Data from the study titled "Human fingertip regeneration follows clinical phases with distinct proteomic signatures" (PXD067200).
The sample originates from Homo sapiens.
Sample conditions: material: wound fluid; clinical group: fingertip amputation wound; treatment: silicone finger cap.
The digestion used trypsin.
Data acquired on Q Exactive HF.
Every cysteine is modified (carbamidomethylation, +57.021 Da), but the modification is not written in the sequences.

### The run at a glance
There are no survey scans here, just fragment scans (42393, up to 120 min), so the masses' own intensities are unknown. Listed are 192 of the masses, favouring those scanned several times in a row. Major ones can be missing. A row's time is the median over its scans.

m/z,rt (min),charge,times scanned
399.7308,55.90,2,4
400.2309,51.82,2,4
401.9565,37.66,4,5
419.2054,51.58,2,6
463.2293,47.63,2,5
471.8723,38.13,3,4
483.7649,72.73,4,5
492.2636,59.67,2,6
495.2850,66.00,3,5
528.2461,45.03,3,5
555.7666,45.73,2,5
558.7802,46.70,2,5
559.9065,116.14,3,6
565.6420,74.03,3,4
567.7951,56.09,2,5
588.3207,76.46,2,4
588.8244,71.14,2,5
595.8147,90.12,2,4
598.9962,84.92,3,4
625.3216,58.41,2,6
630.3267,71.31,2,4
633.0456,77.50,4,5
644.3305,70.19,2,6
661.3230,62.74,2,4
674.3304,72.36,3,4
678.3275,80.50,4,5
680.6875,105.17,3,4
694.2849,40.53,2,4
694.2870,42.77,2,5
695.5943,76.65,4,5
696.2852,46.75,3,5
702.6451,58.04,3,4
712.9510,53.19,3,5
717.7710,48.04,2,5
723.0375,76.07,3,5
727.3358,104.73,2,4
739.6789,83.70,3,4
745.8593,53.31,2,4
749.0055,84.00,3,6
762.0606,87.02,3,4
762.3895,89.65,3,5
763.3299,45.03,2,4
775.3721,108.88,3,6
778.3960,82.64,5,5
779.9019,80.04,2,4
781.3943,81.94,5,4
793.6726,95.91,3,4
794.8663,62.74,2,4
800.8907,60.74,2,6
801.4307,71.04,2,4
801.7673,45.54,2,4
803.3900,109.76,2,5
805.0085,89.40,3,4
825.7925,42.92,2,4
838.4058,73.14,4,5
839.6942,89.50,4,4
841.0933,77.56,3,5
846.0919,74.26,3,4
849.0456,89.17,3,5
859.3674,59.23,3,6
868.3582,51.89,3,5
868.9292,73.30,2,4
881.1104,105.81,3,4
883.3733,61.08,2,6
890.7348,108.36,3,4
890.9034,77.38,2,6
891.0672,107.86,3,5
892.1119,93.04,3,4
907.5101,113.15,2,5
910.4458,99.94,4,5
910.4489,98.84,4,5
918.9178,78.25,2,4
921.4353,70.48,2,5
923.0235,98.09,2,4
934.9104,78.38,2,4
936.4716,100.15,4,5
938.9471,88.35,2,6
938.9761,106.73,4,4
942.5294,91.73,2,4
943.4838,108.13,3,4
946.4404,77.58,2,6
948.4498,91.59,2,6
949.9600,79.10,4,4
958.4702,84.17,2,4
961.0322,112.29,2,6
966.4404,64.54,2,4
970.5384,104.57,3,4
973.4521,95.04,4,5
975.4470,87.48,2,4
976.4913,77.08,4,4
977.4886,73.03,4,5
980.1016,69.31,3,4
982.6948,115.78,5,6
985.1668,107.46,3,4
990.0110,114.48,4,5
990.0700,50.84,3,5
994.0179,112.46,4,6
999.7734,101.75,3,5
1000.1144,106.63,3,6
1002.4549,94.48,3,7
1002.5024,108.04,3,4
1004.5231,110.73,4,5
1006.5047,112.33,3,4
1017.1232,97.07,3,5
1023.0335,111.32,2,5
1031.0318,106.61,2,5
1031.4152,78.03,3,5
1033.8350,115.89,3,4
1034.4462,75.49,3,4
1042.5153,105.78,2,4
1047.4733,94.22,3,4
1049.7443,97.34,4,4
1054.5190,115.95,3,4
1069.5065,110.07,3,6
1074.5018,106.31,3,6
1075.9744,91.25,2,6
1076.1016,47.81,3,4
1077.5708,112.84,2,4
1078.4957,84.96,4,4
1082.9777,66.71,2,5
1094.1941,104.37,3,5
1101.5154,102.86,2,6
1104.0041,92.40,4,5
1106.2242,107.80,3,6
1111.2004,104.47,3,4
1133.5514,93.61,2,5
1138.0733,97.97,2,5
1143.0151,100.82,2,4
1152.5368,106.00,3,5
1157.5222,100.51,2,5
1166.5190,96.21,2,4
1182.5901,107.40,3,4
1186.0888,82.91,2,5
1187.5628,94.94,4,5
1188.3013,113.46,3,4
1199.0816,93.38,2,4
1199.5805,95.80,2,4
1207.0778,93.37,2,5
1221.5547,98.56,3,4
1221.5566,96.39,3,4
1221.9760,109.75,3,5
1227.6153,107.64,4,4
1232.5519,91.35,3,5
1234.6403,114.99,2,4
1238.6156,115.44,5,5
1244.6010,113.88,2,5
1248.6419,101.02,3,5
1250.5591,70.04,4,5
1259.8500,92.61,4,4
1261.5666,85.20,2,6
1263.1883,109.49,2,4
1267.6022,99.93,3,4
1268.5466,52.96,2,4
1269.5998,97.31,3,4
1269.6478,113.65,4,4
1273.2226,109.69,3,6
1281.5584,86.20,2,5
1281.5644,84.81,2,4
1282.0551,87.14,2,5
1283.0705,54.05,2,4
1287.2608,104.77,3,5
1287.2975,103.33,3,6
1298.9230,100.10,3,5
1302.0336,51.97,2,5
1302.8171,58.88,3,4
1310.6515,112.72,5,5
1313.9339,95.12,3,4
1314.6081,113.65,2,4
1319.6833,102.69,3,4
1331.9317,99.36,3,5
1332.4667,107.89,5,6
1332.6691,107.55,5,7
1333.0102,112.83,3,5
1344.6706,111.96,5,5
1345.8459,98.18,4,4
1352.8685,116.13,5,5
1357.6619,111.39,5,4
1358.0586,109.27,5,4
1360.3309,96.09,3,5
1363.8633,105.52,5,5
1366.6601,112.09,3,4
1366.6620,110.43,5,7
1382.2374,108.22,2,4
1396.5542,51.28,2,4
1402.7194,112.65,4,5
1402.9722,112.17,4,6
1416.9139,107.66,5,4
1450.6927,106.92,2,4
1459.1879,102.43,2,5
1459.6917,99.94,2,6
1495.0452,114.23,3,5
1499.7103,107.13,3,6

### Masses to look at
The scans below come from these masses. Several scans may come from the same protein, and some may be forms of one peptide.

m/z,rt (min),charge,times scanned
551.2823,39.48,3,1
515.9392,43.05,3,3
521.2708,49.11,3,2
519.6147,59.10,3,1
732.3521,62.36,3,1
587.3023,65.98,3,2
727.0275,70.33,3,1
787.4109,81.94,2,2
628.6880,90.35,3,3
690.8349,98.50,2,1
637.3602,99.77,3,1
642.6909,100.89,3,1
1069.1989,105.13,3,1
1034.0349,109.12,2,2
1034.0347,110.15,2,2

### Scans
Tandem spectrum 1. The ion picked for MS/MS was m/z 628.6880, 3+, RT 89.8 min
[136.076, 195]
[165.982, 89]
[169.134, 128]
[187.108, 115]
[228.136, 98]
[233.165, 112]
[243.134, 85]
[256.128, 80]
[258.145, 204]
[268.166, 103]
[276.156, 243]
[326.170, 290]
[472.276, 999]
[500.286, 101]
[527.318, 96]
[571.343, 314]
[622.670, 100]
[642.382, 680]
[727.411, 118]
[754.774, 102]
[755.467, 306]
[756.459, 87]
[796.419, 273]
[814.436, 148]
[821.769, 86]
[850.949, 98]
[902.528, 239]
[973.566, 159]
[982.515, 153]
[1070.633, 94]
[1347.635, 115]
What each peak is:
- 187.108: b2+
- 228.136: int. VQ
- 243.134: int. LE
- 256.128: int. ASP
- 258.145: y2-H2O+
- 268.166: b3-H2O+
- 276.156: y2+
- 326.170: int. PVE
- 472.276: y4+
- 500.286: int. PAFLA
- 527.318: b5+
- 571.343: y5+
- 642.382: y6+
- 727.411: b7+
- 755.467: y7+
- 796.419: b8-H2O+
- 814.436: b8+
- 902.528: y8+
- 973.566: y9+
- 982.515: b10+
- 1070.633: y10+
Top candidate: VSVQLEASPAFLAVPVEK
P(correct): 0.99
From: Alpha-2-macroglobulin (A2M, P01023)

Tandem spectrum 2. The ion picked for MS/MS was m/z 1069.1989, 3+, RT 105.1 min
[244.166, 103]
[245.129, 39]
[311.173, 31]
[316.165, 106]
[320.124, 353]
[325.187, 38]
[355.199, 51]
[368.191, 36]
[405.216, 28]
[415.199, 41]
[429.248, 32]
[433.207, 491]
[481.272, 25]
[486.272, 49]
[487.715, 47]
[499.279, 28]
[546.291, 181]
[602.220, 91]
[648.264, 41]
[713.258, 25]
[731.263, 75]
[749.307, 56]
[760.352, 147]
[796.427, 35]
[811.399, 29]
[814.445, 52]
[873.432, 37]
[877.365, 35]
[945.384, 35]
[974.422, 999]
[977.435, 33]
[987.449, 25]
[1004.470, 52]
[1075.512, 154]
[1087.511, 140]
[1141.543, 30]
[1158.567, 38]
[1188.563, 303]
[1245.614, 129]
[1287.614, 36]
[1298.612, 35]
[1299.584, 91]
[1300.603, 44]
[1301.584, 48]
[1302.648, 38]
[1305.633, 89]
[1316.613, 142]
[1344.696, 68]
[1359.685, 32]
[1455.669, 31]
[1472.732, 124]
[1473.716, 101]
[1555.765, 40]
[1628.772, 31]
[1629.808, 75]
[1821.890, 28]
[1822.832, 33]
What each peak is:
- 244.166: y2+
- 245.129: int. FP
- 316.165: int. PFA
- 320.124: b2+
- 355.199: y3-H2O+
- 405.216: a3+
- 415.199: b3-H2O+
- 429.248: int. PFAL
- 433.207: b3+
- 486.272: int. PFALG
- 487.715: y8++
- 546.291: b4+
- 602.220: int. PQTCD
- 648.264: y5+
- 731.263: int. PQTCDE
- 749.307: y6+
- 760.352: int. PEKEEF
- 877.365: y7+
- 974.422: y8+
- 1087.511: y9+
- 1141.543: b9-NH3+
- 1158.567: b9+
- 1188.563: y10+
- 1287.614: b10-H2O+
- 1298.612: y11-H2O+
- 1299.584: y11-NH3+
- 1305.633: b10+
- 1316.613: y11+
- 1359.685: b23++
- 1455.669: y13-NH3+
Top candidate: (+42.01)-YNILPEKEEFPFALGVQTLPQTCDEPK
P(correct): 0.85
From: Alpha-2-macroglobulin (A2M, P01023)

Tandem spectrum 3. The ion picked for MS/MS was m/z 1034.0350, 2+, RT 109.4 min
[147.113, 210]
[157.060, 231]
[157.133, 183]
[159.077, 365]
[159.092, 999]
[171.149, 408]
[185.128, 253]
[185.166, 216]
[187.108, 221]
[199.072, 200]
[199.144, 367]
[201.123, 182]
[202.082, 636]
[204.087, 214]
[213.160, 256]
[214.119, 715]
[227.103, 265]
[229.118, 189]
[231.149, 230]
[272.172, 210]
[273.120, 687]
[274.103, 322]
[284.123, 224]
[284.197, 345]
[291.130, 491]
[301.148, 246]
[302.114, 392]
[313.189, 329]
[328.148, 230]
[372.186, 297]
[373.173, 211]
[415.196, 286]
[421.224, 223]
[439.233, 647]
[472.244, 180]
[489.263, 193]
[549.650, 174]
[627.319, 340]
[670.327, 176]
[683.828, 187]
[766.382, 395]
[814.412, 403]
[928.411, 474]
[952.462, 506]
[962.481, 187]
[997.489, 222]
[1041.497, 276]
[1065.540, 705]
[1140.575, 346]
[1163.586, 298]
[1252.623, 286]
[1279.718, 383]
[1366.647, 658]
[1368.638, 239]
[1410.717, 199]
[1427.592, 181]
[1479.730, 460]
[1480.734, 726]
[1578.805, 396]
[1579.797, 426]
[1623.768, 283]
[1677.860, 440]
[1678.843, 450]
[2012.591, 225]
What each peak is:
- 159.077: y2-H2O+
- 159.092: immonium W
- 273.120: y3-H2O+
- 274.103: y3-NH3+
- 291.130: y3+
- 313.189: int. VVN
- 328.148: int. PET
- 372.186: y4-H2O+
- 373.173: y4-NH3+
- 415.196: int. IWD
- 421.224: b3-H2O+
- 439.233: b3+
- 472.244: y5-NH3+
- 489.263: y5+
- 683.828: b10++
- 766.382: b6+
- 952.462: b7+
- 1065.540: b8+
- 1366.647: b10+
- 1479.730: b11+
- 1480.734: b11+ isotope
- 1578.805: b12+
- 1579.797: b12+ isotope
- 1677.860: b13+
Top candidate: KYFPETWIWDLVVVNSA
P(correct): 0.99
From: Alpha-2-macroglobulin (A2M, P01023)

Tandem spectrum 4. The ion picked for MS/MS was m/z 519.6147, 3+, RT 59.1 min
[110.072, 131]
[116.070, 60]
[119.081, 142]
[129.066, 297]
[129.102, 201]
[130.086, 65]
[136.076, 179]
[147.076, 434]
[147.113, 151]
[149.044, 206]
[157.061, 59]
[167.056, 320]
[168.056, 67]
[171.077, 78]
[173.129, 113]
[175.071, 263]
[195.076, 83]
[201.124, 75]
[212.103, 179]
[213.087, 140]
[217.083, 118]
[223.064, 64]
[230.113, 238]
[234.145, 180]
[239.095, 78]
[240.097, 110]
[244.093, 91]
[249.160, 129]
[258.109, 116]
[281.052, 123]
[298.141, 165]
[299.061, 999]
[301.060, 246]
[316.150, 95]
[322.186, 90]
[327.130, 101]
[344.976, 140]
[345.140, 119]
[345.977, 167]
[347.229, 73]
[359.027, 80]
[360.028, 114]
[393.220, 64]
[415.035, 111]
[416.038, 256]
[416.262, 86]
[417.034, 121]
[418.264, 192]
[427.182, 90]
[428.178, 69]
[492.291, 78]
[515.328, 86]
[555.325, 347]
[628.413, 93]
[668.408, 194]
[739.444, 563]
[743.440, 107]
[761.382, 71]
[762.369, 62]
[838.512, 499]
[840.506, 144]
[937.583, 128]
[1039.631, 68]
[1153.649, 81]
What each peak is:
- 110.072: immonium H
- 129.102: y1-H2O+
- 130.086: y1-NH3+
- 147.076: a2+
- 147.113: y1+
- 157.061: b2-H2O+
- 175.071: b2+
- 201.124: y4-NH3++
- 234.145: y2+
- 258.109: b3-H2O+
- 298.141: int. DTV-H2O
- 316.150: int. DTV
- 322.186: int. ALH
- 327.130: int. TQD-H2O
- 345.140: int. TQD
- 347.229: y3+
- 418.264: y4+
- 555.325: y5+
- 668.408: y6+
- 739.444: y7+
- 838.512: y8+
- 937.583: y9+
- 1153.649: y11+
Top candidate: SSTQDTVVALHALSK
P(correct): 0.99
From: Alpha-2-macroglobulin (A2M, P01023)

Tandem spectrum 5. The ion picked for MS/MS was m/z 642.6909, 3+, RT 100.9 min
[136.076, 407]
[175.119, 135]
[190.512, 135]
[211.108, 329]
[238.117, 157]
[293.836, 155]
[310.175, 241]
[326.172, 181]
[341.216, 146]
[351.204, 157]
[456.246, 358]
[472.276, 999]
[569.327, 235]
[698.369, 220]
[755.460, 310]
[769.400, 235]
What each peak is:
- 211.108: b2-H2O+
- 310.175: b3-H2O+
- 326.172: int. PVE
- 341.216: int. VQL
- 456.246: b4+
- 472.276: y4+
- 569.327: b5+
- 698.369: b6+
- 755.460: y7+
- 769.400: b7+
Top candidate: (+42.01)-VSVQLEASPAFLAVPVEK
P(correct): 0.40
From: Alpha-2-macroglobulin (A2M, P01023), if the peptide is right

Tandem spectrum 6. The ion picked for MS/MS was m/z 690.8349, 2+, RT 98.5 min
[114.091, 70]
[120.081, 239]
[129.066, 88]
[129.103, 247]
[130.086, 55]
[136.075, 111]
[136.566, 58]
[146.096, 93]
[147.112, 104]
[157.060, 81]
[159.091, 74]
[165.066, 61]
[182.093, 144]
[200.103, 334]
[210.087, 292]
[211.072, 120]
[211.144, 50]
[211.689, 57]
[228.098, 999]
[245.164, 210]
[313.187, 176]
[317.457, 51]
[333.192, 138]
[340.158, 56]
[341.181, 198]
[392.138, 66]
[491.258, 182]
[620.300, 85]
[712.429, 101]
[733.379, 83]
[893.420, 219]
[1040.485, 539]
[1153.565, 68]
What each peak is:
- 120.081: immonium F
- 129.066: a1+
- 129.103: y1-H2O+
- 130.086: y1-NH3+
- 147.112: y1+
- 157.060: b1+
- 159.091: immonium W
- 200.103: a2+
- 210.087: b2-H2O+
- 211.072: b2-NH3+
- 228.098: b2+
- 313.187: a3+
- 333.192: y2+
- 341.181: b3+
- 491.258: y4+
- 620.300: y5+
- 733.379: y6+
- 893.420: y7+
- 1040.485: y8+
- 1153.565: y9+
Top candidate: (+42.01)-NALFCLESAWK
P(correct): 0.85
From: Alpha-2-macroglobulin (A2M, P01023)

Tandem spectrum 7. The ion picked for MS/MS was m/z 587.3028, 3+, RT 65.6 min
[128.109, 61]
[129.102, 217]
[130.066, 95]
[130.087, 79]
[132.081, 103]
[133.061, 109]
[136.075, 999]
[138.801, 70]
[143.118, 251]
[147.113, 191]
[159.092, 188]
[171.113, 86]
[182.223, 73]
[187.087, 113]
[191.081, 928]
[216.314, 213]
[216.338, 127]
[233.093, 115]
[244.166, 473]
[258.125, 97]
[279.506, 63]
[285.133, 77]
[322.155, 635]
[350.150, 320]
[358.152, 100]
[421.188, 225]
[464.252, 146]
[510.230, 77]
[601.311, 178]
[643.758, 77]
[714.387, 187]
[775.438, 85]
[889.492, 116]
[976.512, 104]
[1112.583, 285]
What each peak is:
- 129.102: y1-H2O+
- 130.087: y1-NH3+
- 136.075: immonium Y
- 143.118: int. AV-CO
- 147.113: y1+
- 159.092: immonium W
- 171.113: int. AV
- 244.166: y2+
- 258.125: int. WA
- 322.155: a2+
- 350.150: b2+
- 358.152: int. HGY
- 421.188: b3+
- 464.252: y4+
- 601.311: y5+
- 1112.583: y10+
Top candidate: YWAVQGQNVLHGYPK
P(correct): 0.99
From: Interstitial collagenase (MMP1, P03956)

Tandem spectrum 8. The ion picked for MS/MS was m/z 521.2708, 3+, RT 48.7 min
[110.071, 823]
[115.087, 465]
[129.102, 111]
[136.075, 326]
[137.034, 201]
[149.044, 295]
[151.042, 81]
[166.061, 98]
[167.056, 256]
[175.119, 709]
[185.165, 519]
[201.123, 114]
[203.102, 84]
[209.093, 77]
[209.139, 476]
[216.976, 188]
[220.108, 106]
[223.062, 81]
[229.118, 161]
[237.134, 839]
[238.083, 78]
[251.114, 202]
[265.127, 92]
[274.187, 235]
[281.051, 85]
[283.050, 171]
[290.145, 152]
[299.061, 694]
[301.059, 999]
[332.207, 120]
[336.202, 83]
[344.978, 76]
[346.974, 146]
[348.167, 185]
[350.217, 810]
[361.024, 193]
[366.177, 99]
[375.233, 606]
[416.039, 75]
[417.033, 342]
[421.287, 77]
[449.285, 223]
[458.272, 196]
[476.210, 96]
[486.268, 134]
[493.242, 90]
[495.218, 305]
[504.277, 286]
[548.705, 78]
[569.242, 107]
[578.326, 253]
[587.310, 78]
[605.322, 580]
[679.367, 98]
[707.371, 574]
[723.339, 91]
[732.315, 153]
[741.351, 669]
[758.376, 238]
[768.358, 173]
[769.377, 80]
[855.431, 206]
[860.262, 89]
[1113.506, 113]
What each peak is:
- 110.071: immonium H
- 175.119: y1+
- 185.165: a2+
- 201.123: int. TV
- 209.139: int. VH-CO
- 229.118: int. VE
- 237.134: int. VH
- 251.114: int. PH(+15.99)
- 274.187: y2+
- 332.207: b3-H2O+
- 336.202: int. VHV
- 348.167: int. HVE-H2O
- 350.217: b3+
- 366.177: int. HVE
- 375.233: y3+
- 421.287: a4+
- 449.285: b4+
- 486.268: y4-H2O+
- 495.218: int. HVEE
- 504.277: y4+
- 578.326: b5+
- 587.310: y5-H2O+
- 605.322: y5+
- 707.371: b6+
- 741.351: y6-NH3+
- 758.376: y6+
- 855.431: y7+
- 1113.506: y9+
Top candidate: LVHVEEPH(+15.99)TETVR
P(correct): 0.75
From: Alpha-2-macroglobulin (A2M, P01023), if the peptide is right

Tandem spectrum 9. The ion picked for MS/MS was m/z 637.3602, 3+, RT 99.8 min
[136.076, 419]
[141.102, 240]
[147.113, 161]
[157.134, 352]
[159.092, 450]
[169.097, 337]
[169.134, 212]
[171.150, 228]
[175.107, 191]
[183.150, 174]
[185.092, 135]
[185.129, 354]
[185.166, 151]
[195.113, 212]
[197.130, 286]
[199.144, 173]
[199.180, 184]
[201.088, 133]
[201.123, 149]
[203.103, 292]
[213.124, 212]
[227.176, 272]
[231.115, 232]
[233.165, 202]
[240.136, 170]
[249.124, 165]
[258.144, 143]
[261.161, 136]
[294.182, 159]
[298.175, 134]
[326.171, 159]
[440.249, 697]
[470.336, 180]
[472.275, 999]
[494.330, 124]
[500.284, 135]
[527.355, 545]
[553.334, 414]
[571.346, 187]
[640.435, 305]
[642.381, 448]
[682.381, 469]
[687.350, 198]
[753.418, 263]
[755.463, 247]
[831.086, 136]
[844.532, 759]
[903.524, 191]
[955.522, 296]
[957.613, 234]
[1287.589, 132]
Against scan 1, the neutral mass is about 26.02 Da heavier. Recurring here: that scan's y4+, y5+, y6+ and y7+. Moved by the same mass: that scan's b2+ to 213.124, b5+ to 553.334, b7+ to 753.418.
What each peak is:
- 147.113: y1+
- 185.129: a2+
- 195.113: b2-H2O+
- 213.124: b2+
- 258.144: y2-H2O+
- 294.182: b3-H2O+
- 326.171: int. PVE
- 440.249: b4+
- 472.275: y4+
- 500.284: int. PAFLA
- 553.334: b5+
- 571.346: y5+
- 642.381: y6+
- 682.381: b6+
- 753.418: b7+
- 755.463: y7+
Top candidate: (+26.02)-VSVQLEASPAFLAVPVEK
P(correct): 0.90
From: Alpha-2-macroglobulin (A2M, P01023)

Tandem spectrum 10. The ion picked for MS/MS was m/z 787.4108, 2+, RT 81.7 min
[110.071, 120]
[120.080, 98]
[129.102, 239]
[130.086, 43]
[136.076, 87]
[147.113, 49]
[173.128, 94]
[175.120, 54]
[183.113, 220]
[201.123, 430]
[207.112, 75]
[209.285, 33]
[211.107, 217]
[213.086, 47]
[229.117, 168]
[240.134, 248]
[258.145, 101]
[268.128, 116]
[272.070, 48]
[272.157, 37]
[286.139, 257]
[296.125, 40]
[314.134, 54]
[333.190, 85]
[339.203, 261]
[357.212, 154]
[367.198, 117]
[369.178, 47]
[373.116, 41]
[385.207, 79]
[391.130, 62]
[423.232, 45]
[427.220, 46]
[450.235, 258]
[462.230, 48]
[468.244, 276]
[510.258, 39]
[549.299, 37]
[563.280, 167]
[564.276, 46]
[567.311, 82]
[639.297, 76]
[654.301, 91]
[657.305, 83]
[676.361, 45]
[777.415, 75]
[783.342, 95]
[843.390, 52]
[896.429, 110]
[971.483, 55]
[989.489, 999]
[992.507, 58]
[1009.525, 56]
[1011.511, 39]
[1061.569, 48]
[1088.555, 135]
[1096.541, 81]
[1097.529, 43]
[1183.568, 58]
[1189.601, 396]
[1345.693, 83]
What each peak is:
- 129.102: y1-H2O+
- 130.086: y1-NH3+
- 147.113: y1+
- 201.123: a2+
- 211.107: b2-H2O+
- 213.086: int. PD
- 229.117: b2+
- 258.145: a3+
- 268.128: b3-H2O+
- 286.139: b3+
- 296.125: int. PDT-H2O
- 314.134: int. PDT
- 333.190: y2+
- 357.212: a4+
- 367.198: b4-H2O+
- 385.207: b4+
- 427.220: int. PDTI
- 462.230: y3+
- 468.244: b5-H2O+
- 563.280: y4+
- 567.311: b6-H2O+
- 657.305: int. PDTITE
- 676.361: y5+
- 777.415: y6+
- 971.483: y8-H2O+
- 989.489: y8+
- 1088.555: y9+
- 1189.601: y10+
- 1345.693: y12+
Top candidate: EVGVTVPDTITEWK
P(correct): 0.99
From: Alpha-2-macroglobulin (A2M, P01023) (or a close relative)

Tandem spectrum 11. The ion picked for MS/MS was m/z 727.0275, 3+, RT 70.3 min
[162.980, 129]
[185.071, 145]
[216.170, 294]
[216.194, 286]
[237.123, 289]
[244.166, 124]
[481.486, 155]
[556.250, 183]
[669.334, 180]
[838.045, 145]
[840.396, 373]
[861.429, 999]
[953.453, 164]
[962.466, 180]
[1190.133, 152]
What each peak is:
- 237.123: y4-H2O++
- 556.250: b4+
- 669.334: b5+
- 840.396: b7+
- 861.429: y8+
Top candidate: (+42.01)-HNVYINGITYTPVSSTNEK
P(correct): 0.40
From: Alpha-2-macroglobulin (A2M, P01023), if the peptide is right

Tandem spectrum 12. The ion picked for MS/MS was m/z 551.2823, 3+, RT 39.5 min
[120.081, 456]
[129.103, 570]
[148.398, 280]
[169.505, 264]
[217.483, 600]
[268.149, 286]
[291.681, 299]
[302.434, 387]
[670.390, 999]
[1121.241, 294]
What each peak is: no assignments
Top candidate: unidentified

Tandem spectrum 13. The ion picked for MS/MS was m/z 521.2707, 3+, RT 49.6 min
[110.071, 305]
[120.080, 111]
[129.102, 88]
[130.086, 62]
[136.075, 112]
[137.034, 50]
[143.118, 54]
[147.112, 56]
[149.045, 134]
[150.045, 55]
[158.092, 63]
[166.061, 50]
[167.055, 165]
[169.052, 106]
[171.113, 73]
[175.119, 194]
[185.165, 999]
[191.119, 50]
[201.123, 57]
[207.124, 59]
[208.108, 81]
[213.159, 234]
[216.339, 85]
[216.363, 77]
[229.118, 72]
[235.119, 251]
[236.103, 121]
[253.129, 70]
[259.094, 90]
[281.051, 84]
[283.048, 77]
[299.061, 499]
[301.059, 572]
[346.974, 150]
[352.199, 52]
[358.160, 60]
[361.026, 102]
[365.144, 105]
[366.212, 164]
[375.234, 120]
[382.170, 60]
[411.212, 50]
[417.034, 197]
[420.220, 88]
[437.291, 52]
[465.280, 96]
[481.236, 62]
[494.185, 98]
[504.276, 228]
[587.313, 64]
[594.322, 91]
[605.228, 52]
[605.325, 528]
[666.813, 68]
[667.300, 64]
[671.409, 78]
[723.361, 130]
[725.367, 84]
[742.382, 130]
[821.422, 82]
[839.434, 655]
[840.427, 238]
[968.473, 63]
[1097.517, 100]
What each peak is:
- 110.071: immonium H
- 158.092: y1-NH3+
- 175.119: y1+
- 185.165: a2+
- 201.123: int. TV
- 207.124: int. PH-CO
- 213.159: b2+
- 229.118: int. VE
- 235.119: int. PH
- 253.129: int. VH(+15.99)
- 259.094: int. EE
- 352.199: int. VH(+15.99)V
- 358.160: int. VEE
- 366.212: b3+
- 375.234: y3+
- 382.170: int. H(+15.99)VE
- 411.212: y7-H2O++
- 420.220: y7++
- 465.280: b4+
- 481.236: int. VH(+15.99)VE
- 504.276: y4+
- 587.313: y5-H2O+
- 594.322: b5+
- 605.325: y5+
- 666.813: y11-NH3++
- 723.361: b6+
- 742.382: y6+
- 821.422: y7-H2O+
- 839.434: y7+
- 968.473: y8+
- 1097.517: y9+
Top candidate: LVH(+15.99)VEEPHTETVR
P(correct): 0.90
From: Alpha-2-macroglobulin (A2M, P01023)

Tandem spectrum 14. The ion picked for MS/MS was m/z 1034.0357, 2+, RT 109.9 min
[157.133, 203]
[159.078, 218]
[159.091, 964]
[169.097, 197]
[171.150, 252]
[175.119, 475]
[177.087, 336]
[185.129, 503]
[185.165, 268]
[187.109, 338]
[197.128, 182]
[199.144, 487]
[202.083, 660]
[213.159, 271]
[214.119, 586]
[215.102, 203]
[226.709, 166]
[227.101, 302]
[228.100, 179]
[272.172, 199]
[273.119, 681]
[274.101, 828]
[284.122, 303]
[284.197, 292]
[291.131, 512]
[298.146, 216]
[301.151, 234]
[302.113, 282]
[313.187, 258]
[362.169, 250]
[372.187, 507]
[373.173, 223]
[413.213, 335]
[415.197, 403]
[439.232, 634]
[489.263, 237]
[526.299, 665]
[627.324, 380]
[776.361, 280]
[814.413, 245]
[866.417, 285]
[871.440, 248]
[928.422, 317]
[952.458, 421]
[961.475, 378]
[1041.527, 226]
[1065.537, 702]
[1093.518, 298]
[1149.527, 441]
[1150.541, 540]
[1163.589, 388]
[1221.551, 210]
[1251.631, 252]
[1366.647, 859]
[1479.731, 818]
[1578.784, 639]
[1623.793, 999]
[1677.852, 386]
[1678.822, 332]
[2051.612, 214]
The same precursor as scan 3. The peaks in common include scan 3's b7+, b8+, b10+, b11+, b12+, b13+, y3+ and y5+.
What each peak is:
- 159.078: y2-H2O+
- 159.091: immonium W
- 177.087: y2+
- 273.119: y3-H2O+
- 274.101: y3-NH3+
- 291.131: y3+
- 301.151: int. VNS
- 313.187: int. VVN
- 372.187: y4-H2O+
- 373.173: y4-NH3+
- 415.197: int. IWD
- 439.232: b3+
- 489.263: y5+
- 952.458: b7+
- 1065.537: b8+
- 1251.631: b9+
- 1366.647: b10+
- 1479.731: b11+
- 1578.784: b12+
- 1677.852: b13+
Top candidate: KYFPETWIWDLVVVNSA
P(correct): 0.99
From: Alpha-2-macroglobulin (A2M, P01023)

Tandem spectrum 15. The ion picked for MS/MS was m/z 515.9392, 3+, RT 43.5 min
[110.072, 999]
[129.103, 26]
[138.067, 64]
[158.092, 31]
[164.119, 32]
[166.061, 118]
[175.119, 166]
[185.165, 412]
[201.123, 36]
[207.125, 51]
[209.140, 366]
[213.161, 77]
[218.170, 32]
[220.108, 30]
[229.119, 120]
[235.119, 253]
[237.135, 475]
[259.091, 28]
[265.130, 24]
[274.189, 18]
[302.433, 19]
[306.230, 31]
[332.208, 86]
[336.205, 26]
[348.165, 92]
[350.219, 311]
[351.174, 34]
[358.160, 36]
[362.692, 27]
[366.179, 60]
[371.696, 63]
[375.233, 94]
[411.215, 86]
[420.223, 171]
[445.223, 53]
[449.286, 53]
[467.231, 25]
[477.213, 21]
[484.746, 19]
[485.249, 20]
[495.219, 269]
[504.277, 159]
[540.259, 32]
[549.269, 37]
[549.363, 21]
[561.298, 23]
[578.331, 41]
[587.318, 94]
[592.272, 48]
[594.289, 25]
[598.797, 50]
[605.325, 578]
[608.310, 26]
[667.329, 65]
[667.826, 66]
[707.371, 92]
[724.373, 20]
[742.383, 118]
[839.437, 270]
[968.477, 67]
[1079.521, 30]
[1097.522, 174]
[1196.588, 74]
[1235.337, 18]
Relative to scan 13, this peptide measures about 15.99 Da lighter. Shared peaks include scan 13's y3+, y4+, y5+, y6+, y7+, y7++, y8+ and y9+. Moved by the same mass: scan 13's b3+ to 350.219, b4+ to 449.286, b5+ to 578.331, b6+ to 707.371.
What each peak is:
- 110.072: immonium H
- 158.092: y1-NH3+
- 175.119: y1+
- 185.165: a2+
- 201.123: int. TV
- 207.125: int. PH-CO
- 209.140: int. VH-CO
- 213.161: b2+
- 229.119: int. VE
- 235.119: int. PH
- 237.135: int. VH
- 259.091: int. EE
- 274.189: y2+
- 332.208: b3-H2O+
- 336.205: int. VHV
- 348.165: int. HVE-H2O
- 350.219: b3+
- 358.160: int. VEE
- 362.692: y6-H2O++
- 366.179: int. HVE
- 371.696: y6++
- 375.233: y3+
- 411.215: y7-H2O++
- 420.223: y7++
- 445.223: y11+++
- 449.286: b4+
- 484.746: y8++
- 485.249: y8++ isotope
- 495.219: int. HVEE
- 504.277: y4+
- 540.259: y9-H2O++
- 549.269: y9++
- 578.331: b5+
- 587.318: y5-H2O+
- 598.797: y10++
- 605.325: y5+
- 667.329: y11++
- 667.826: y11++ isotope
- 707.371: b6+
- 724.373: y6-H2O+
- 742.383: y6+
- 839.437: y7+
- 968.477: y8+
- 1079.521: y9-H2O+
- 1097.522: y9+
- 1196.588: y10+
Top candidate: LVHVEEPHTETVR
P(correct): 0.99
From: Alpha-2-macroglobulin (A2M, P01023)

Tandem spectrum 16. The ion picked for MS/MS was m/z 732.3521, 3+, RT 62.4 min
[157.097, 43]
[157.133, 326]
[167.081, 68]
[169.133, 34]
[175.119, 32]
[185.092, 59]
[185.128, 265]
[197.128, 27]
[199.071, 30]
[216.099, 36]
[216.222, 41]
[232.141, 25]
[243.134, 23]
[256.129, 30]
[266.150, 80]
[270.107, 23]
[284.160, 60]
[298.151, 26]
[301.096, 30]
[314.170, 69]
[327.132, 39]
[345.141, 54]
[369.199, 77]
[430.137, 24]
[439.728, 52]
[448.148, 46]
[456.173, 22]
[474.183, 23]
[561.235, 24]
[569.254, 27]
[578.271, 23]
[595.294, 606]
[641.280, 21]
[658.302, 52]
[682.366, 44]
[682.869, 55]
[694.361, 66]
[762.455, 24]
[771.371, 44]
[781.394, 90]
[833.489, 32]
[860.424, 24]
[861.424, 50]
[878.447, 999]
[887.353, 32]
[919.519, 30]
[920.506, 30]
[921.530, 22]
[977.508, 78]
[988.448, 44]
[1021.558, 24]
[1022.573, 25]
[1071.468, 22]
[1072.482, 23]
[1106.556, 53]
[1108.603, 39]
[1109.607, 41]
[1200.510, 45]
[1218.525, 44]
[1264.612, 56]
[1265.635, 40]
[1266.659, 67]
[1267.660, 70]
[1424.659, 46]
What each peak is:
- 157.097: int. PS-CO
- 157.133: a2+
- 167.081: int. PS-H2O
- 169.133: int. VP-CO
- 175.119: y1+
- 185.092: int. PS
- 185.128: b2+
- 197.128: int. VP
- 216.099: int. SQ
- 232.141: y2+
- 243.134: int. LE
- 266.150: int. VPS-H2O
- 284.160: int. VPS
- 298.151: y5++
- 314.170: b3+
- 327.132: int. ESQ-H2O
- 345.141: int. ESQ
- 369.199: y3+
- 439.728: y8++
- 448.148: int. CGTE
- 474.183: int. ESQE
- 578.271: y5-NH3+
- 595.294: y5+
- 641.280: b6-NH3+
- 658.302: b6+
- 694.361: y6+
- 781.394: y7+
- 861.424: y8-NH3+
- 878.447: y8+
- 977.508: y9+
- 988.448: b9+
- 1071.468: b10-H2O+
- 1106.556: y10+
- 1200.510: b11-H2O+
- 1218.525: b11+
- 1424.659: y13+
Top candidate: ALESQELCGTEVPSVPEHGR
P(correct): 0.99
From: Alpha-2-macroglobulin (A2M, P01023)

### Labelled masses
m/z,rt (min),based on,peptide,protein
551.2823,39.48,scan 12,unlabelled,-
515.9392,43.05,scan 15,LVHVEEPHTETVR,A2M
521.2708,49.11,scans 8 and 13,LVH(+15.99)VEEPHTETVR,A2M
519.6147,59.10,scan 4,SSTQDTVVALHALSK,A2M
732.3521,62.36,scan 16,ALESQELCGTEVPSVPEHGR,A2M
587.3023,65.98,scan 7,YWAVQGQNVLHGYPK,MMP1
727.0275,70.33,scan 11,(+42.01)-HNVYINGITYTPVSSTNEK (only a guess),"A2M, if the peptide is right"
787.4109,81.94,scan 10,EVGVTVPDTITEWK,A2M (or a close relative)
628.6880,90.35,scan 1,VSVQLEASPAFLAVPVEK,A2M
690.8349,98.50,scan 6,(+42.01)-NALFCLESAWK,A2M
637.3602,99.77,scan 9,(+26.02)-VSVQLEASPAFLAVPVEK,A2M
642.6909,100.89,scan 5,(+42.01)-VSVQLEASPAFLAVPVEK (only a guess),"A2M, if the peptide is right"
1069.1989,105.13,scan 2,(+42.01)-YNILPEKEEFPFALGVQTLPQTCDEPK,A2M
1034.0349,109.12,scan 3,KYFPETWIWDLVVVNSA,A2M
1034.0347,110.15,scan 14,KYFPETWIWDLVVVNSA,A2M

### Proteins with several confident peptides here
- Scans 1, 2, 3, 4, 6, 9, 10, 13, 14, 15 and 16: 8 peptides of Alpha-2-macroglobulin (A2M, P01023). These scans cover residues 720-749, 753-766, 824-841, 876-895, 1123-1133, 1249-1263 and 1330-1356 of its 1474 residues. 1 of the peptides could also come from a close relative. Scans 5, 8 and 11 may belong here too.